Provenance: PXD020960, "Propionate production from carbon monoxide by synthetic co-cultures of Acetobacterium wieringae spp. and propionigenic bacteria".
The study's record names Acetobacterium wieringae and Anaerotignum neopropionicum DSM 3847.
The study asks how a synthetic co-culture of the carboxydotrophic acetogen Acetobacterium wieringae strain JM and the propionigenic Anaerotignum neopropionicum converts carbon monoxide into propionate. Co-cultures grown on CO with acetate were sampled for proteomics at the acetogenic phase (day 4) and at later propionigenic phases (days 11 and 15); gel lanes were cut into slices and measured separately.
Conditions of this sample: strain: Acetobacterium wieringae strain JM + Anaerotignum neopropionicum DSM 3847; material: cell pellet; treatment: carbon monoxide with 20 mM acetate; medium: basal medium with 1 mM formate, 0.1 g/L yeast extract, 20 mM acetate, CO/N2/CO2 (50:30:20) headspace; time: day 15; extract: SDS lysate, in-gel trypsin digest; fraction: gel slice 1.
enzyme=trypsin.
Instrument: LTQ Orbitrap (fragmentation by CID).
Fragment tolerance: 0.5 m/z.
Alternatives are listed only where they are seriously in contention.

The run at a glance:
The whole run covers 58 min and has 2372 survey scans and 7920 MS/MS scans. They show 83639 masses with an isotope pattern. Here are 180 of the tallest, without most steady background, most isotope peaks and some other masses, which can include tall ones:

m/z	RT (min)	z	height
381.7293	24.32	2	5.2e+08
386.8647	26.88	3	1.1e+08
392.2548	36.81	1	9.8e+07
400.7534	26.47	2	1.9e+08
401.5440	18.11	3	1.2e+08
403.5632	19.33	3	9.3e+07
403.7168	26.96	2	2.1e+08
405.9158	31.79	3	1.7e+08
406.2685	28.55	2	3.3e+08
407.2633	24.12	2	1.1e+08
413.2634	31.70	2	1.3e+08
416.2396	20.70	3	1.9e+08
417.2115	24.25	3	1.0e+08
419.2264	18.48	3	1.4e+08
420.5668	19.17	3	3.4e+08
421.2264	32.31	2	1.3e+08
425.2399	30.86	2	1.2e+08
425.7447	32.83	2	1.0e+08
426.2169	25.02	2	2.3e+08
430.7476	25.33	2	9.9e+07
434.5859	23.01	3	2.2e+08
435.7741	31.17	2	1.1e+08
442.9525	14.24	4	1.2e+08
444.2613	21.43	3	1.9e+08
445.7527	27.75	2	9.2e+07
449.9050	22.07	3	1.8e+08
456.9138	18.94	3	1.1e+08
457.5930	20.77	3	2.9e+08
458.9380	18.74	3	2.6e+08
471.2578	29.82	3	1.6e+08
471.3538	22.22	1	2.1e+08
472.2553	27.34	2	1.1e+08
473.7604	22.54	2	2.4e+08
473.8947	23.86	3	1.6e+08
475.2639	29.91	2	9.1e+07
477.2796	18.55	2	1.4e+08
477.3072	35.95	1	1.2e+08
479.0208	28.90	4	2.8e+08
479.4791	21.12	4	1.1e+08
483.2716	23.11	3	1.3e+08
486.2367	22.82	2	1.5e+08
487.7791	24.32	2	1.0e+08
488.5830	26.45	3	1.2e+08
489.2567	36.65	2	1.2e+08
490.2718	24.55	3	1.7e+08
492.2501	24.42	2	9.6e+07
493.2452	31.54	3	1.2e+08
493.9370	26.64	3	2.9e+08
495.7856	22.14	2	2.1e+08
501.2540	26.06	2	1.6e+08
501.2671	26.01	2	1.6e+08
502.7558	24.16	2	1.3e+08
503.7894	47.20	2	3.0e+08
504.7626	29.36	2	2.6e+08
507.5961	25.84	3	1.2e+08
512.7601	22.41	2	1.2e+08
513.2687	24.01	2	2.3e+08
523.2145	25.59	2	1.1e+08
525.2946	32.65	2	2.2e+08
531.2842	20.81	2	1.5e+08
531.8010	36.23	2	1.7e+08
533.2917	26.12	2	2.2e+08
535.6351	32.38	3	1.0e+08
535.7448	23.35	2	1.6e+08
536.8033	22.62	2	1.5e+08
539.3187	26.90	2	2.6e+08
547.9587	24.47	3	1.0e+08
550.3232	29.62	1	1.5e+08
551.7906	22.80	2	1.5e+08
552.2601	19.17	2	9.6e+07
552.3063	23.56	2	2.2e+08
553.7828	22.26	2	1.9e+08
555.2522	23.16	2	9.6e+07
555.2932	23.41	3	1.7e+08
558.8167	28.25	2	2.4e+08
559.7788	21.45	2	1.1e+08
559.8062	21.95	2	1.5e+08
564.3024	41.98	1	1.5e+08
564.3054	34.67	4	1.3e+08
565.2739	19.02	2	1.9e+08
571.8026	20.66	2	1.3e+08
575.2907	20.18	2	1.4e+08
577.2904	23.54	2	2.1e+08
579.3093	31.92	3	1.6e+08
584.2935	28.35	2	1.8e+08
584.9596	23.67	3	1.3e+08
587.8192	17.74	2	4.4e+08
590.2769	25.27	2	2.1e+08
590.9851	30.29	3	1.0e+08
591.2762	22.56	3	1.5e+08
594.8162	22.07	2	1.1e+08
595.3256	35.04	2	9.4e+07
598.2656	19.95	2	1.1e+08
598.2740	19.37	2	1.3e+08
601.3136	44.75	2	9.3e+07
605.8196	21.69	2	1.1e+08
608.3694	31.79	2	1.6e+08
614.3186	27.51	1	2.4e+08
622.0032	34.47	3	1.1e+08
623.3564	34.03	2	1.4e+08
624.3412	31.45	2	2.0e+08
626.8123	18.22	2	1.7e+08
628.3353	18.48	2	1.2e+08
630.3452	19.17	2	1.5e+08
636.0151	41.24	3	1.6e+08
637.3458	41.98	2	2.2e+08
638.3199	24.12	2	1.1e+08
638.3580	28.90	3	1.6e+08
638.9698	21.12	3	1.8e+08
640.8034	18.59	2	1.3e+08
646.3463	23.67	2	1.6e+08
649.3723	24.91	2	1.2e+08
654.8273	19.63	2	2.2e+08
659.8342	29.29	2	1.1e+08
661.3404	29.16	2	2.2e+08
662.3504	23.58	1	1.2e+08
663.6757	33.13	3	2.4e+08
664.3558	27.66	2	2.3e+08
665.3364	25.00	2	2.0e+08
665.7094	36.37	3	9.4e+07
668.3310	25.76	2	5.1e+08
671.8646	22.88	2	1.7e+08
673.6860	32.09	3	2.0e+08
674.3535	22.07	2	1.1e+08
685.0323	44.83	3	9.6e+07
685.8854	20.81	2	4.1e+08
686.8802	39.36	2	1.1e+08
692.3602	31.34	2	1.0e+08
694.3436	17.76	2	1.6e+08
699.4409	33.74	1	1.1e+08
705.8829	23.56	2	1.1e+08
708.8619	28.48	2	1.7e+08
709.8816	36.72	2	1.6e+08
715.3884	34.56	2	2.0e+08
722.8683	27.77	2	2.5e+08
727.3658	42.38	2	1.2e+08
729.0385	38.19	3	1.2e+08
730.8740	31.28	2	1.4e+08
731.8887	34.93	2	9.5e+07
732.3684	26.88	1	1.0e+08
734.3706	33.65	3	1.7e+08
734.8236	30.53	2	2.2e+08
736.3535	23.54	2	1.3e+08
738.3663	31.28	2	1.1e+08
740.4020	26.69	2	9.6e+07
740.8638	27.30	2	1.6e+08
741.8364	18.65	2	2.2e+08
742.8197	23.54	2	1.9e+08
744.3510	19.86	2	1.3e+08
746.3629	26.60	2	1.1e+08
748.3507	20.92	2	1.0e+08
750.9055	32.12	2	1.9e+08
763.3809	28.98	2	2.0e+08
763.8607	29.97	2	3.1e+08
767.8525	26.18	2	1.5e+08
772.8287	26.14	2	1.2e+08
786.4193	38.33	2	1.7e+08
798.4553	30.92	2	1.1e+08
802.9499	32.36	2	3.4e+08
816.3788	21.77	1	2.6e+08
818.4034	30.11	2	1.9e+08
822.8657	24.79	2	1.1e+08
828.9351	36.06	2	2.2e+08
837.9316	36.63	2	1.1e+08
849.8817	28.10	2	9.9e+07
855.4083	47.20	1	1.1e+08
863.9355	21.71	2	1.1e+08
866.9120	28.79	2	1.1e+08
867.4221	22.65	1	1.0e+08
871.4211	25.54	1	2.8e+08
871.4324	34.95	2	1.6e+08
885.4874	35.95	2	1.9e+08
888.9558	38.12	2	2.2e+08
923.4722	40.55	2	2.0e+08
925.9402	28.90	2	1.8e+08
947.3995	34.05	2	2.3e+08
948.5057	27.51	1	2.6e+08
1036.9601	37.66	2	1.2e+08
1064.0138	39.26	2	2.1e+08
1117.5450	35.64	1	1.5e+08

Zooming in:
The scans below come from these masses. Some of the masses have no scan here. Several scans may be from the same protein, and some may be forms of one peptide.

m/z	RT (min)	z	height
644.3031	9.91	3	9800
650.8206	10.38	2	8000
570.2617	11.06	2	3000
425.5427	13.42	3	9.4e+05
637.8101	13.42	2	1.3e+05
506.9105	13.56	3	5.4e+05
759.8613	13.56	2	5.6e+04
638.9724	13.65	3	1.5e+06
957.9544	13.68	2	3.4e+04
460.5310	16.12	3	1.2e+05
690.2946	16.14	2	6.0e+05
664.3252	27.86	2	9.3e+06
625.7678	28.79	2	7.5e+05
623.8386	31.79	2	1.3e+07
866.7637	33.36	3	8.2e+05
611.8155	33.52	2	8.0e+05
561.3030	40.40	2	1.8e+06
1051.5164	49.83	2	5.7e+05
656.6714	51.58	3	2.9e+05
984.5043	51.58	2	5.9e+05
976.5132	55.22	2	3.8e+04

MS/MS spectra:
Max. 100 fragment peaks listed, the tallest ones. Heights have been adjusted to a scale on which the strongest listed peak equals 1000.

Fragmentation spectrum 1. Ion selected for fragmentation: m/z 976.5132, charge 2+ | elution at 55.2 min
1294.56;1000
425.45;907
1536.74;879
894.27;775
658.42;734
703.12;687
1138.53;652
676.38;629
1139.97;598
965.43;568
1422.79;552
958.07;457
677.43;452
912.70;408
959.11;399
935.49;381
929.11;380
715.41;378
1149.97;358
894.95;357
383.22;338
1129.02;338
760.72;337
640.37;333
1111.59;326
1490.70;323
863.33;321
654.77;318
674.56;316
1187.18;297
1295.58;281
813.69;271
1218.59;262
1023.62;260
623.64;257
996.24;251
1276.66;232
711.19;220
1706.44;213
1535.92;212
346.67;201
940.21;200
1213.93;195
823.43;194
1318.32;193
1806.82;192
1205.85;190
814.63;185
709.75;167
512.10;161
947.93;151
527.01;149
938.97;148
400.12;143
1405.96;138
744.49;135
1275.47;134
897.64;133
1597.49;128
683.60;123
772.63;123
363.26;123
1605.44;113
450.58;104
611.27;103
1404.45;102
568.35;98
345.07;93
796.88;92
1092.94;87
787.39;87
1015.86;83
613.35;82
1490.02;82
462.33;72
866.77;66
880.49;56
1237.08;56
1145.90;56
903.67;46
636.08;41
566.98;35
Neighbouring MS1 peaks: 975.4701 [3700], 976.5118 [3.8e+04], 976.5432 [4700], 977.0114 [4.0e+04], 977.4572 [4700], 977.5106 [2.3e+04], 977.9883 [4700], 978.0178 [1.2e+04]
Identified fragments: 462.33: y4, 676.38: y6 +DV, 823.43: y7 +F, 1023.62: y9 +SI, 1138.53: y10 +D, 1294.56: y12 +GV, 1422.79: y13 +Q, 1535.92: y14 +L, 658.42: b6, 715.41: b7 +G, 1276.66: b12, 1490.70: b14 +DV, 866.77: y16-H2O 2+, 640.37: b6-H2O, 1111.59: b11-H2O, 1295.58: y12 iso1
Candidate: MATILQGVDSIFDVDTVK
Estimated confidence: secure, 99%

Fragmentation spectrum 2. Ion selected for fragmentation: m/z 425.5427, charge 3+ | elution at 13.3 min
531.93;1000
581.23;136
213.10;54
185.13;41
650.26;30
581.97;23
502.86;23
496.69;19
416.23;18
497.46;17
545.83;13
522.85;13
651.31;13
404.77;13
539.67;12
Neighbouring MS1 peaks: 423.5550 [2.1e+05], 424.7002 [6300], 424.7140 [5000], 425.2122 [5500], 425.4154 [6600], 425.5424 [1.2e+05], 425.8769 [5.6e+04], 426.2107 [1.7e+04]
Identified fragments: 531.93: y9 2+, 581.23: y10 2+ +V, 213.10: b2 +IV, 650.26: b6, 185.13: a2, 651.31: b6 iso1
Candidate: IVGQDHYDTAR
Estimated confidence: probable, 90%

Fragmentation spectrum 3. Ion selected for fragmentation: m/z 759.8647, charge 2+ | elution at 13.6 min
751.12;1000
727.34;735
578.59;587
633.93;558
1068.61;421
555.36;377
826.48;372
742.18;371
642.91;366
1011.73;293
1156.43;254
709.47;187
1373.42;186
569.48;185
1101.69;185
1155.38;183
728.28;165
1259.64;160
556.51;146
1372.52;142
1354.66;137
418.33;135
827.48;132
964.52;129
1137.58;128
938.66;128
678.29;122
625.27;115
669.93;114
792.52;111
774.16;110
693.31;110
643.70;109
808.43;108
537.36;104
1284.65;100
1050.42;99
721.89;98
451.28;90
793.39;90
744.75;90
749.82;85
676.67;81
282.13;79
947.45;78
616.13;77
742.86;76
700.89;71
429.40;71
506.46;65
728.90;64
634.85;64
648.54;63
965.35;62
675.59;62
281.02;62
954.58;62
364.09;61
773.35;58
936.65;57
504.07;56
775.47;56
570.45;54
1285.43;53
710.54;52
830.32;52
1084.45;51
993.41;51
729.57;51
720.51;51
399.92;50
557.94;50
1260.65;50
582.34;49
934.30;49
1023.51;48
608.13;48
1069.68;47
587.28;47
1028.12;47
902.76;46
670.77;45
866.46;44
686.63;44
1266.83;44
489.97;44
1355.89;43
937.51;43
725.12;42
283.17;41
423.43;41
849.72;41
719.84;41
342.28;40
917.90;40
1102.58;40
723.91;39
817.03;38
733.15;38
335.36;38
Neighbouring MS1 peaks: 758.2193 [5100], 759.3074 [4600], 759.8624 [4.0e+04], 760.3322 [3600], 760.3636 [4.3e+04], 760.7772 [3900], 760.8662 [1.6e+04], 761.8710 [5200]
Identified fragments: 418.33: y4, 555.36: y5 +H, 727.34: y7 +GD, 826.48: y8 +V, 954.58: y9 +Q, 1011.73: y10 +G, 1068.61: y11 +G, 578.59: y12 2+ +S, 1284.65: y13 +E, 642.91: y13 2+, 451.28: b4, 693.31: b7 +GGQ, 792.52: b8 +V, 964.52: b10 +GD, 1101.69: b11 +H, 1259.64: b13 +GT, 1372.52: b14 +I, 709.47: y7-H2O, 808.43: y8-H2O, 1137.58: y12-H2O, 569.48: y12-H2O 2+, 633.93: y13-H2O 2+, 775.47: b8-NH3, 947.45: b10-NH3, 1084.45: b11-NH3, 1354.66: b14-H2O, 537.36: a6 or y5-H2O, 751.12: precursor-H2O 2+, 556.51: y5 iso1, 728.28: y7 iso1, 827.48: y8 iso1, 965.35: b10 iso1, 1069.68: y11 iso1, 1102.58: b11 iso1, 1260.65: b13 iso1
Candidate: YAESGGQVGDHGTIK
Estimated confidence: secure, 99%

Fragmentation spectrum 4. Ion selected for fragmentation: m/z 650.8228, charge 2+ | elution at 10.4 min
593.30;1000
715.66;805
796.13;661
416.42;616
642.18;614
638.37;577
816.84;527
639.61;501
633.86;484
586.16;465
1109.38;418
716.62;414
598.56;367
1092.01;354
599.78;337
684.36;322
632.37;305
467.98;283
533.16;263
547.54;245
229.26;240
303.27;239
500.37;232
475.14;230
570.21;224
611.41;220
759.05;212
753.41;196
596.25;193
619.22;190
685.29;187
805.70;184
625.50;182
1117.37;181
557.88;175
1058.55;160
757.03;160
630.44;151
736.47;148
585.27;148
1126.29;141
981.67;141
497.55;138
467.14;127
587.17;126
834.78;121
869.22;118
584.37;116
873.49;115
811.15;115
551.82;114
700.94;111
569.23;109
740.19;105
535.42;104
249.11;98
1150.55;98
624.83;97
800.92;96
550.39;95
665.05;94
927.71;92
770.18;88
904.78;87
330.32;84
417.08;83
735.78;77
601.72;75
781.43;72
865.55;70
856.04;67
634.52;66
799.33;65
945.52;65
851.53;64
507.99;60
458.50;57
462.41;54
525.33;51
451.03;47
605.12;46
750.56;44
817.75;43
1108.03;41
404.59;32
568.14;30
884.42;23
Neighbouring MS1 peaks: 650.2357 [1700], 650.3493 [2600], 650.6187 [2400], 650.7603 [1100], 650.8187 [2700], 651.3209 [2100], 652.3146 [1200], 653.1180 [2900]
Identified fragments: 303.27: y2 +QR, 416.42: y3 +L, 601.72: y5 +GQ, 715.66: y6 +N, 816.84: y7 +T, 1058.55: y9 +NQ, 584.37: y5-NH3, 642.18: precursor-H2O 2+, 716.62: y6 iso1, 817.75: y7 iso1
Candidate: GANNQTNGQLQR
Estimated confidence: secure, 99%

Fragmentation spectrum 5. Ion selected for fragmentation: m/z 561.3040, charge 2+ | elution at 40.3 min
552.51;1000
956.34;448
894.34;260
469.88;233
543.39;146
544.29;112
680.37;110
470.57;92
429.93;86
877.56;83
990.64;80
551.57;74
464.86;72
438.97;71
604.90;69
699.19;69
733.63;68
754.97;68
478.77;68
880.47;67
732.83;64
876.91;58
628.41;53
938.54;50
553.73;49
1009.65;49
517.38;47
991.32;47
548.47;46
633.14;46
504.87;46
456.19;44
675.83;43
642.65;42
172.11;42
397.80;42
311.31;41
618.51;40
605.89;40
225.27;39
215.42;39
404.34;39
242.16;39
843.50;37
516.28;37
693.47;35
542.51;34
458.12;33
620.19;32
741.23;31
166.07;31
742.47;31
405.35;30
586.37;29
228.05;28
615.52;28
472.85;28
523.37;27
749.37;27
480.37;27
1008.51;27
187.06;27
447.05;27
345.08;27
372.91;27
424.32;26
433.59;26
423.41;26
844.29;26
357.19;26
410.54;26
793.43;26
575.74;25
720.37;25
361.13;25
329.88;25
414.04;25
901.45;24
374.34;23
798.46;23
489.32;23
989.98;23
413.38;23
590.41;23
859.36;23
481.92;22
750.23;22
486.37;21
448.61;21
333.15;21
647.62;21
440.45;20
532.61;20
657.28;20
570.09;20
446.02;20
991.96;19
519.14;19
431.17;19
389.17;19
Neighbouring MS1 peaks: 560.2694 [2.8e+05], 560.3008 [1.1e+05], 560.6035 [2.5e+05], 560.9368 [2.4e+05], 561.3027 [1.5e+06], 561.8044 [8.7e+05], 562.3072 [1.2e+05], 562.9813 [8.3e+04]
Identified fragments: no ion series assigned
Candidate: not identified

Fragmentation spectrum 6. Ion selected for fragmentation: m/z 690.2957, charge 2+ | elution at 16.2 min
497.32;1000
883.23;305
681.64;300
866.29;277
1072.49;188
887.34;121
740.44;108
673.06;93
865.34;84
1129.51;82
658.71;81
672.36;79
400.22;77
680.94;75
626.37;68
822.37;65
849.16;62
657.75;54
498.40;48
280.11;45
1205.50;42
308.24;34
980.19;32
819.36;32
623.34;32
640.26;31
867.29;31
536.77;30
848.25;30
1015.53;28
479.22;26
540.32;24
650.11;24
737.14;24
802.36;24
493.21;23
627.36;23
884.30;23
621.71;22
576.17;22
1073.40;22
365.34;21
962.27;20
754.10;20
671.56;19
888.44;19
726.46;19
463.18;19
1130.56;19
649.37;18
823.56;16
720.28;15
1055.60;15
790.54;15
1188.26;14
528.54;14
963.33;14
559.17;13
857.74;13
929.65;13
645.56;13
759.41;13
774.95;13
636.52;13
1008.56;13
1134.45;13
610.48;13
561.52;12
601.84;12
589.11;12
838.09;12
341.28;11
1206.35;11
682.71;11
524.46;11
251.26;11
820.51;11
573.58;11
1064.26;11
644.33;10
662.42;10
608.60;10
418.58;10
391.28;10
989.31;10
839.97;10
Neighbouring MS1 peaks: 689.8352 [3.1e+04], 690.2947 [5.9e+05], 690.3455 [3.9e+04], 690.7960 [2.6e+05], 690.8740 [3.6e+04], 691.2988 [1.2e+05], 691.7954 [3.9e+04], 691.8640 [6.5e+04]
Identified fragments: 400.22: y4, 497.32: y5 +P, 626.37: y6 +E, 740.44: y7 +N, 887.34: y8 +M(ox), 1015.53: y9 +Q, 1072.49: y10 +G, 536.77: y10 2+, 308.24: b2 +C(cam)F, 493.21: b4 +GQ, 640.26: b5 +M(ox), 883.23: b7 +NE, 1205.50: b11, 479.22: y5-H2O, 623.34: b5-NH3, 865.34: b7-H2O, 866.29: b7-NH3, 280.11: a2, 681.64: precursor-H2O 2+, 498.40: y5 iso1, 627.36: y6 iso1, 867.29: b7-NH3 iso1, 884.30: b7 iso1, 888.44: y8 iso1, 1073.40: y10 iso1, 1206.35: b11 iso1
Candidate: C(cam)FGQM(ox)NEPPGAR
Estimated confidence: secure, 99%

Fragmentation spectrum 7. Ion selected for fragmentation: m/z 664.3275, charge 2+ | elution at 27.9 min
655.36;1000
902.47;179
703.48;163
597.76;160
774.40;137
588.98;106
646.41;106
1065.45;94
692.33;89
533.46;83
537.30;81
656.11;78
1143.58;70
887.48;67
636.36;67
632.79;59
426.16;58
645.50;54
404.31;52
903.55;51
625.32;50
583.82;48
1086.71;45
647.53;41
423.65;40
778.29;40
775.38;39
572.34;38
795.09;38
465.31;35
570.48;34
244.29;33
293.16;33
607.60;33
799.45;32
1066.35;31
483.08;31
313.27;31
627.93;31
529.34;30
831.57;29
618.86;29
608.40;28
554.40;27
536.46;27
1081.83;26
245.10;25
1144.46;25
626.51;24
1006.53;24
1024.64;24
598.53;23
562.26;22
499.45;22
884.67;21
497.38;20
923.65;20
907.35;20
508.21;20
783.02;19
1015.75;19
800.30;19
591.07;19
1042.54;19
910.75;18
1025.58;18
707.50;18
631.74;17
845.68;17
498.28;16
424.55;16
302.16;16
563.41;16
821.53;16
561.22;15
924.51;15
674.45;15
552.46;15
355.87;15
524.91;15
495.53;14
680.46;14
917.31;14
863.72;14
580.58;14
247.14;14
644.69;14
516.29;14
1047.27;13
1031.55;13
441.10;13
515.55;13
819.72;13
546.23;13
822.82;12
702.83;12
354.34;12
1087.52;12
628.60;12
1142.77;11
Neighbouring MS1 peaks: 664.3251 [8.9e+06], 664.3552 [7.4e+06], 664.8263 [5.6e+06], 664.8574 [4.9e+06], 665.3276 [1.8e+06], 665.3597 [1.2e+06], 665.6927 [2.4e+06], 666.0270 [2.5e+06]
Identified fragments: 426.16: y3 +YED, 636.36: y5 +PI, 799.45: y6 +Y, 1143.58: y9 +TDK, 572.34: y9 2+, 529.34: b5, 692.33: b6 +Y, 902.47: b8 +PI, 1065.45: b9 +Y, 533.46: b9 2+, 597.76: b10 2+ +E, 588.98: b10-H2O 2+, 655.36: precursor-H2O 2+, 800.30: y6 iso1, 903.55: b8 iso1, 1066.35: b9 iso1, 1144.46: y9 iso1
Candidate: ALTDKYPIYED
Estimated confidence: secure, 99%

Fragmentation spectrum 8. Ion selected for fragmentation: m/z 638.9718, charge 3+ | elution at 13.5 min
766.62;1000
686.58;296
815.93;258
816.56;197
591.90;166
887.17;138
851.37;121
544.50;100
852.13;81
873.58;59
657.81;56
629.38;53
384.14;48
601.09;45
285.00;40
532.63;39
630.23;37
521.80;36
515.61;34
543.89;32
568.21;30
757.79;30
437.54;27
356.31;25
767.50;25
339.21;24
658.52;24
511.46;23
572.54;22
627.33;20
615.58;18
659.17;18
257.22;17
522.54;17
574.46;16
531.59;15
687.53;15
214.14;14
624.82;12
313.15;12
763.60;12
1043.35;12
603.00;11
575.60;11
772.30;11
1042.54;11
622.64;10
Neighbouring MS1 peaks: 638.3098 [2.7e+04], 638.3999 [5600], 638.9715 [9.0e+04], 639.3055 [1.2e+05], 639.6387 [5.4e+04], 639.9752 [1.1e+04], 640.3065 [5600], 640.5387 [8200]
Identified fragments: 629.38: y14 2+, 657.81: y15 2+ +G, 686.58: y16 2+ +G, 766.62: y17 2+ +C(cam), 815.93: y18 2+ +V, 544.50: y18 3+, 851.37: y19 2+ +A, 887.17: y20 2+ +A, 285.00: b4, 384.14: b5 +V, 601.09: b7 +C(cam)G, 521.80: b13 2+, 627.33: b15 2+ +PN, 591.90: y20 3+ or y13-H2O 2+
Candidate: AAAAVC(cam)GGGGGGRPNMAQAGGK
Estimated confidence: secure, 99%

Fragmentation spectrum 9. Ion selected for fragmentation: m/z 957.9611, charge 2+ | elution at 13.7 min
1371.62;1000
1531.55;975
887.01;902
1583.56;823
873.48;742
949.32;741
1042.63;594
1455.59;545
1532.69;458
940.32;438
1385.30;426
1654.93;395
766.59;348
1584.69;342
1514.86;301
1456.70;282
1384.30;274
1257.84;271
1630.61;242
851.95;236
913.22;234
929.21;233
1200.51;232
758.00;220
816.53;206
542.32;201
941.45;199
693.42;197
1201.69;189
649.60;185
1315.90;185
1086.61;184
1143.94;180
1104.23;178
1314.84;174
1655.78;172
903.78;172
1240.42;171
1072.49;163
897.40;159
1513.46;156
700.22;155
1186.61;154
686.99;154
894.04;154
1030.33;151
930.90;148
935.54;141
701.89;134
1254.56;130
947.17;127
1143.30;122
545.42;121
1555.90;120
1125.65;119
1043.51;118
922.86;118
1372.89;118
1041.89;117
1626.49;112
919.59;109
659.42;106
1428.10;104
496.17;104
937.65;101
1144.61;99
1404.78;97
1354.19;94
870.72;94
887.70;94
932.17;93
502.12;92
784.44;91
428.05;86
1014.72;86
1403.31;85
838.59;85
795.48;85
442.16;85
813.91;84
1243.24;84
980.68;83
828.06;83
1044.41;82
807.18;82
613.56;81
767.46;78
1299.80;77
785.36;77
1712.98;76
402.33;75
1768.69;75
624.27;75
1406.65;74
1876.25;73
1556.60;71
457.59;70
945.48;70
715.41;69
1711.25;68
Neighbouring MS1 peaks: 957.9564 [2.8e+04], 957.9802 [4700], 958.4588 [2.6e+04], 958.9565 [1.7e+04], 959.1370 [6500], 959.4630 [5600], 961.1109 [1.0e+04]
Identified fragments: 873.48: y9, 1086.61: y11 +GR, 1143.30: y12 +G, 1200.51: y13 +G, 1371.62: y16 +GGG, 1531.55: y17 +C(cam), 766.59: y17 2+, 1630.61: y18 +V, 887.01: y20 2+ +AA, 715.41: b9, 1042.63: b13, 1455.59: b17, 1583.56: b18 +Q, 1654.93: b19 +A, 1768.69: b21 +GG, 442.16: y5-H2O, 1240.42: y14-NH3, 949.32: precursor-H2O 2+, 1043.51: b13 iso1, 1201.69: y13 iso1, 1456.70: b17 iso1, 1532.69: y17 iso1, 1584.69: b18 iso1, 1655.78: b19 iso1
Candidate: AAAAVC(cam)GGGGGGRPNMAQAGGK
Estimated confidence: secure, 99%

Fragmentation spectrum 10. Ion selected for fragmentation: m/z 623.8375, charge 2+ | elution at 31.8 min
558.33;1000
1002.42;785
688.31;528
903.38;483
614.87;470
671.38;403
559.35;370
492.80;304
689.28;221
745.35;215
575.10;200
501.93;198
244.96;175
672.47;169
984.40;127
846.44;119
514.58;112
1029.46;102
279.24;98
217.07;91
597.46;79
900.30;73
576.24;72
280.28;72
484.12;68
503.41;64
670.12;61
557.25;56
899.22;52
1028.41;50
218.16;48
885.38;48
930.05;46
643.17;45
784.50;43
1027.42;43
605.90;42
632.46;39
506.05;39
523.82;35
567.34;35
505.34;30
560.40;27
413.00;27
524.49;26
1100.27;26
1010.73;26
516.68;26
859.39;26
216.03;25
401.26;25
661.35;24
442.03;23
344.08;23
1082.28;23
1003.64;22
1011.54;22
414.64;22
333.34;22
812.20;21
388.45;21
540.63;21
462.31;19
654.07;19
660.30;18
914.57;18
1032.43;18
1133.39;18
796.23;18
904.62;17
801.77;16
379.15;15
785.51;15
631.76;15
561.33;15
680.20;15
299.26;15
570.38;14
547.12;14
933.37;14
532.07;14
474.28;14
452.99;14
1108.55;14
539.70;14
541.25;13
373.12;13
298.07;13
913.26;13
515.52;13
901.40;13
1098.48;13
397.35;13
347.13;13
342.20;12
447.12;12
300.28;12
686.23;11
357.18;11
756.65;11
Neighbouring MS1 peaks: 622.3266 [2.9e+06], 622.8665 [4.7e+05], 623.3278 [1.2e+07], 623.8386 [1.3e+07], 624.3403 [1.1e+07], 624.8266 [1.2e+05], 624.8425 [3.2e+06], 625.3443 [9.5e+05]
Identified fragments: 745.35: y7, 846.44: y8 +T, 903.38: y9 +G, 1002.42: y10 +V, 567.34: y11 2+ +M, 244.96: b2 +LM, 344.08: b3 +V, 401.26: b4 +G, 859.39: b8, 1029.46: b10 +AV, 885.38: y9-H2O, 984.40: y10-H2O, 492.80: y10-H2O 2+, 558.33: y11-H2O 2+, 484.12: b5-H2O, 217.07: a2, 501.93: y10 2+ or b5, 614.87: precursor-H2O 2+
Candidate: LMVGTIEDAVAK
Estimated confidence: secure, 99%

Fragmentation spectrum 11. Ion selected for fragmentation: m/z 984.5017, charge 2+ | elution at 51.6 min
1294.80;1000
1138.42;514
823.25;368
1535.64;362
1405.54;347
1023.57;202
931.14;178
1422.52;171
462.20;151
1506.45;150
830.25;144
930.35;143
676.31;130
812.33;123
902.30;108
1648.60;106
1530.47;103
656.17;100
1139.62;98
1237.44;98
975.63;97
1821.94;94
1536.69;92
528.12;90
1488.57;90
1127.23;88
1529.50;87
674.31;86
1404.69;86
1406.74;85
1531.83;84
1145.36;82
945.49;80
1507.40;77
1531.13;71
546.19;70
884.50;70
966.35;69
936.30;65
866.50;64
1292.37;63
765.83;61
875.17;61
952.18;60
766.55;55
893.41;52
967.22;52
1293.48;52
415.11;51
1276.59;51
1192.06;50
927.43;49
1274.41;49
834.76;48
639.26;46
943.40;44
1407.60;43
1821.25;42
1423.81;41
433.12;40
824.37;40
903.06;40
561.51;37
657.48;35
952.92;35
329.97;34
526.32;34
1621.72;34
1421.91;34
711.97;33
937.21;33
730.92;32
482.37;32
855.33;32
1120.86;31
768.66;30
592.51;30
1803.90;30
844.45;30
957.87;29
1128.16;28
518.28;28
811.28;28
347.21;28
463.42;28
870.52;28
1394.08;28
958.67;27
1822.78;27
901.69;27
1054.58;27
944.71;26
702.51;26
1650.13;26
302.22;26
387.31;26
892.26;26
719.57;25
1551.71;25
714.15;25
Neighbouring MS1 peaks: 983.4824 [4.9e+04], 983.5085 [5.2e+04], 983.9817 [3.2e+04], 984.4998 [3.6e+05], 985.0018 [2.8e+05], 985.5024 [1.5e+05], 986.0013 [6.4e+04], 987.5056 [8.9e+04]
Compared with scan 1, this peptide measures about 15.98 Da heavier. The peaks in common include scan 1's y4, y6, y7, y9, y10, y12, y13 and y14. Moved by the same mass: scan 1's b6 to 674.31, b12 to 1292.37, b14 to 1506.45.
Identified fragments: 347.21: y3 +TVK, 462.20: y4 +D, 676.31: y6 +DV, 823.25: y7 +F, 936.30: y8 +I, 1023.57: y9 +S, 1138.42: y10 +D, 1237.44: y11 +V, 1294.80: y12 +G, 1422.52: y13 +Q, 1535.64: y14 +L, 1648.60: y15 +I, 433.12: b4, 546.19: b5 +L, 674.31: b6 +Q, 830.25: b8 +GV, 945.49: b9 +D, 1145.36: b11 +SI, 1292.37: b12 +F, 1506.45: b14 +DV, 1621.72: b15 +D, 1821.94: b17 +TV, 329.97: y3-NH3, 1276.59: y12-H2O, 1404.69: y13-H2O, 1405.54: y13-NH3, 415.11: b4-H2O, 528.12: b5-H2O, 656.17: b6-H2O, 714.15: b7-NH3, 812.33: b8-H2O, 927.43: b9-H2O, 1274.41: b12-H2O, 1488.57: b14-H2O, 518.28: a5, 975.63: precursor-H2O 2+, 824.37: y7 iso1, 937.21: y8 iso1, 1293.48: b12 iso1, 1507.40: b14 iso1, 1536.69: y14 iso1, 1822.78: b17 iso1
Candidate: M(ox)ATILQGVDSIFDVDTVK
Estimated confidence: secure, 99%

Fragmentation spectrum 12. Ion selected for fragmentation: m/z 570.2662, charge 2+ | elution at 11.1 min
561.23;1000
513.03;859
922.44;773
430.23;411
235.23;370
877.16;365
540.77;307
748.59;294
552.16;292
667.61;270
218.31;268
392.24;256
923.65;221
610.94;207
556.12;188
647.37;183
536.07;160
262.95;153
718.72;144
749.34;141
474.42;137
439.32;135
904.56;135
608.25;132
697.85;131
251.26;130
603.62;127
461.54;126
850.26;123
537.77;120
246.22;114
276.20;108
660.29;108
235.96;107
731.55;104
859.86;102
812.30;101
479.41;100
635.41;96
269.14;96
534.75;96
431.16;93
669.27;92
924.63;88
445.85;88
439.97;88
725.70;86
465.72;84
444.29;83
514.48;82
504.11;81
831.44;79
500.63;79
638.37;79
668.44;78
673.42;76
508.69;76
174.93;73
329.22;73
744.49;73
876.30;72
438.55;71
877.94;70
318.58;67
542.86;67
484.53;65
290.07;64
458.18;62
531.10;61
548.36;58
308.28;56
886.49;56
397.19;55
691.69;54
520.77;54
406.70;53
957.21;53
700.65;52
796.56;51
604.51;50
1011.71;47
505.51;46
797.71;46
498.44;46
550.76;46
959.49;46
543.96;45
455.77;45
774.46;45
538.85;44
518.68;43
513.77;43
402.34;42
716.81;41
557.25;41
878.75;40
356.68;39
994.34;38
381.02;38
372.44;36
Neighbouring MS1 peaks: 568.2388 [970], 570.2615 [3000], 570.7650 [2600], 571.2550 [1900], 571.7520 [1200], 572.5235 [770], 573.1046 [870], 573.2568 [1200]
Identified fragments: 218.31: y2 +AK, 748.59: y7, 877.16: y8 +E, 439.32: y8 2+, 513.03: y9 2+ +F, 392.24: b3 +DFE, 536.07: b5 +GS, 922.44: b8 +KEE, 329.22: y3-H2O, 673.42: y6-H2O, 430.23: y8-H2O 2+, 647.37: b6-NH3, 904.56: b8-H2O, 235.23: a2, 561.23: precursor-H2O 2+
Candidate: DFEGSKEEAK
Estimated confidence: favoured, 80%

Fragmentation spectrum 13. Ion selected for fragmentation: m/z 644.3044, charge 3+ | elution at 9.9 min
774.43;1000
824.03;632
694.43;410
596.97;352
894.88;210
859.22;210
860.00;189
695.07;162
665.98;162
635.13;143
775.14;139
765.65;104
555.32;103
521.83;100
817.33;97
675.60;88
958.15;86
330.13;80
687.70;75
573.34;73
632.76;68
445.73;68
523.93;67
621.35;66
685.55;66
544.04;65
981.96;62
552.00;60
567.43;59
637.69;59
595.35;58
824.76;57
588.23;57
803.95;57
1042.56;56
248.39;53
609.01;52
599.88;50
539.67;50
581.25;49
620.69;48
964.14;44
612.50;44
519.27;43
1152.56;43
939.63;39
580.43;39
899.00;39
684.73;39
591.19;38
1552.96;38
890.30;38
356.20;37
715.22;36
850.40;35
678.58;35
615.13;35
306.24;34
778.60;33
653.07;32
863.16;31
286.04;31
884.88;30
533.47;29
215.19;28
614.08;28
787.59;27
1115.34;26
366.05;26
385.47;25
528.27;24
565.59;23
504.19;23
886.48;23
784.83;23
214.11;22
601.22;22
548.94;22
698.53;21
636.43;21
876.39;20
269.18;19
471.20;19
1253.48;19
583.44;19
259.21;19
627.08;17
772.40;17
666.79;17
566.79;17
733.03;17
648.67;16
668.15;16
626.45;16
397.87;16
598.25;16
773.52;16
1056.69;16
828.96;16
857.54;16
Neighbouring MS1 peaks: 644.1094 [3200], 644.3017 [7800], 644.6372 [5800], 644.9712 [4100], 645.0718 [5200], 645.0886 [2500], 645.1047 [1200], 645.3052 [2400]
Relative to scan 9, the neutral mass is about 15.98 Da heavier. Shared peaks include that scan's b9 and b13. Moved by the same mass, divided by the ion's charge: scan 9's y17 2+ to 774.43, y20 2+ to 894.88.
Identified fragments: 552.00: y11 2+, 580.43: y12 2+ +G, 609.01: y13 2+ +G, 665.98: y15 2+ +GG, 694.43: y16 2+ +G, 774.43: y17 2+ +C(cam), 824.03: y18 2+ +V, 859.22: y19 2+ +A, 894.88: y20 2+ +A, 596.97: y20 3+, 214.11: b3 +AAA, 601.22: b7, 330.13: b8 2+ +G, 715.22: b9 +G, 886.48: b12 +GGG, 1042.56: b13 +R, 521.83: b13 2+, 1253.48: b15 +PN, 765.65: y17-H2O 2+ or y17-NH3 2+
Candidate: AAAAVC(cam)GGGGGGRPNM(ox)AQAGGK
Estimated confidence: secure, 99%

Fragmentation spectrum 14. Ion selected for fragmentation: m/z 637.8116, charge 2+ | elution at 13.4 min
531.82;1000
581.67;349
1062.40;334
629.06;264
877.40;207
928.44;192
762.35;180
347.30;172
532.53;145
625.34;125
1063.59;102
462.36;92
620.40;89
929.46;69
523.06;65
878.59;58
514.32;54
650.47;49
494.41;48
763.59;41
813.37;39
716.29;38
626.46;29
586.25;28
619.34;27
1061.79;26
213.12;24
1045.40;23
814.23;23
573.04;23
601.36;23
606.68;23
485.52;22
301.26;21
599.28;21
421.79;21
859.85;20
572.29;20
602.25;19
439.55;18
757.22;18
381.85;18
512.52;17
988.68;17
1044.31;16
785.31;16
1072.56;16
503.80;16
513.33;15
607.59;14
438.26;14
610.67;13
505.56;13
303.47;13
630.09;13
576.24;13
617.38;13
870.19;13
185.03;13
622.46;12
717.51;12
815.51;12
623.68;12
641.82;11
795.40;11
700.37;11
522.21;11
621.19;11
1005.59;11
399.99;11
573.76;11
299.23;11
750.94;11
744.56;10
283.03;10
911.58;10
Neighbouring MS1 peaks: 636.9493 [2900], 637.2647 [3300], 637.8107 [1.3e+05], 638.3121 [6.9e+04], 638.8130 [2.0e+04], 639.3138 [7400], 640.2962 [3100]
The same neutral mass as scan 2, at another charge and at about the same time. Shared peaks include scan 2's b2, b6, y9 2+ and y10 2+.
Identified fragments: 347.30: y3 +TAR, 462.36: y4 +D, 625.34: y5 +Y, 762.35: y6 +H, 877.40: y7 +D, 1062.40: y9 +GQ, 531.82: y9 2+, 581.67: y10 2+ +V, 213.12: b2 +IV, 650.47: b6, 813.37: b7 +Y, 928.44: b8 +D, 1045.40: y9-NH3, 629.06: precursor-H2O 2+, 626.46: y5 iso1, 814.23: b7 iso1, 878.59: y7 iso1, 929.46: b8 iso1, 1063.59: y9 iso1
Candidate: IVGQDHYDTAR
Estimated confidence: secure, 99%

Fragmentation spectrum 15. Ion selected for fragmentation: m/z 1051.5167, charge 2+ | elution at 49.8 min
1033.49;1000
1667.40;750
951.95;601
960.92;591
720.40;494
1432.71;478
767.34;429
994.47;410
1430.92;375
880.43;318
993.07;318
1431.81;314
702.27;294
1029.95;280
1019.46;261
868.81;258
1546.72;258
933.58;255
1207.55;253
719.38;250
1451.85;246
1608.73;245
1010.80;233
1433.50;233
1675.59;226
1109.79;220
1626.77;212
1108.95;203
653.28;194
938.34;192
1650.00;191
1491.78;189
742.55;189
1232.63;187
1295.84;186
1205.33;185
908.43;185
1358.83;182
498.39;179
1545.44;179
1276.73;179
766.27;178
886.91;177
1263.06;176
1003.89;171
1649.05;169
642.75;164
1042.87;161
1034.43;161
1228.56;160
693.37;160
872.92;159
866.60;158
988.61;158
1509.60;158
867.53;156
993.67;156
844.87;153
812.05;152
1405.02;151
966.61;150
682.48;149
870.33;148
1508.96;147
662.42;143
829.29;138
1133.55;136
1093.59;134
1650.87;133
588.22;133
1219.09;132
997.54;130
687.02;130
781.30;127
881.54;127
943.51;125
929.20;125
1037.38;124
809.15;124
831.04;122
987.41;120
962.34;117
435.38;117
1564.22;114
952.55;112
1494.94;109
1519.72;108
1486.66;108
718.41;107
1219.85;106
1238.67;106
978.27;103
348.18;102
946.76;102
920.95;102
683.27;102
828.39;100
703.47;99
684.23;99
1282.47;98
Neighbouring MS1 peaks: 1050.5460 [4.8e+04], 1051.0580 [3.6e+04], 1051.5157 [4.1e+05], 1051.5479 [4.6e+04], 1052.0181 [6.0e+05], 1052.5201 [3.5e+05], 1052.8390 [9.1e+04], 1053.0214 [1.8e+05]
Identified fragments: 435.38: y4, 1626.77: y15, 348.18: b3 +FLS, 720.40: b6 +QPF, 933.58: b8 +NV, 1133.55: b10 +AE, 1509.60: b13 +QFT, 702.27: b6-H2O, 1491.78: b13-H2O, 1042.87: precursor-H2O 2+
Candidate: FLSQPFNVAEQFTGTPGVY
Estimated confidence: uncertain, 40%

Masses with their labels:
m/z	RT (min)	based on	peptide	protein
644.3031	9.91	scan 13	AAAAVC(cam)GGGGGGRPNM(ox)AQAGGK	Alanine--tRNA ligase (A0A136WHM0)
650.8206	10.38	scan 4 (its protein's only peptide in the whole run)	GANNQTNGQLQR	VCBS repeat-containing protein (A0ABY6HFF3) (rests on one peptide)
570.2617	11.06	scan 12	DFEGSKEEAK (uncertain)	glyA, if the peptide is right
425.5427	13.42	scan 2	IVGQDHYDTAR	ATP synthase subunit beta (A0A1F2PFQ4)
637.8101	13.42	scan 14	IVGQDHYDTAR	ATP synthase subunit beta (A0A1F2PFQ4)
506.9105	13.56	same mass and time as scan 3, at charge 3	YAESGGQVGDHGTIK	Alanine--tRNA ligase (A0A136WHM0)
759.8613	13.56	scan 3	YAESGGQVGDHGTIK	Alanine--tRNA ligase (A0A136WHM0)
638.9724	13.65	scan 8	AAAAVC(cam)GGGGGGRPNMAQAGGK	Alanine--tRNA ligase (A0A136WHM0)
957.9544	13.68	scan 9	AAAAVC(cam)GGGGGGRPNMAQAGGK	Alanine--tRNA ligase (A0A136WHM0)
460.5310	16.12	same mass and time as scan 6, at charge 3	C(cam)FGQM(ox)NEPPGAR	ATP synthase subunit beta (A0A1F2PFQ4)
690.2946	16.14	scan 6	C(cam)FGQM(ox)NEPPGAR	ATP synthase subunit beta (A0A1F2PFQ4)
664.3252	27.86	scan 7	ALTDKYPIYED	glyA
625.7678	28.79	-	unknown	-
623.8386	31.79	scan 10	LMVGTIEDAVAK	ATP synthase subunit beta (A0A1F2PFQ4)
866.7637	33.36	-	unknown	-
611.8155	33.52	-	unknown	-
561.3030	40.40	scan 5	unknown	-
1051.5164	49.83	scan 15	FLSQPFNVAEQFTGTPGVY (only a guess)	ATP synthase subunit beta (A0A1F2PFQ4), if the peptide is right
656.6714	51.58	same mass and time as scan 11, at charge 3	M(ox)ATILQGVDSIFDVDTVK	Alanine--tRNA ligase (A0A136WHM0)
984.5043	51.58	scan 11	M(ox)ATILQGVDSIFDVDTVK	Alanine--tRNA ligase (A0A136WHM0)
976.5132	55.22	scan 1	MATILQGVDSIFDVDTVK	Alanine--tRNA ligase (A0A136WHM0)

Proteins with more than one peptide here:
- Scans 1, 3, 8, 9, 11 and 13: 3 peptides of Alanine--tRNA ligase (alaS_1, A0A136WHM0, Anaerotignum neopropionicum). These scans cover residues 232-249, 501-515 and 838-859 of its 880 residues.
- Scans 2, 6, 10 and 14: 3 peptides of ATP synthase subunit beta (atpD_2, A0A1F2PFQ4, Acetobacterium wieringae). These scans cover residues 209-220, 353-363 and 449-460 of its 466 residues. Scan 15 may belong here too.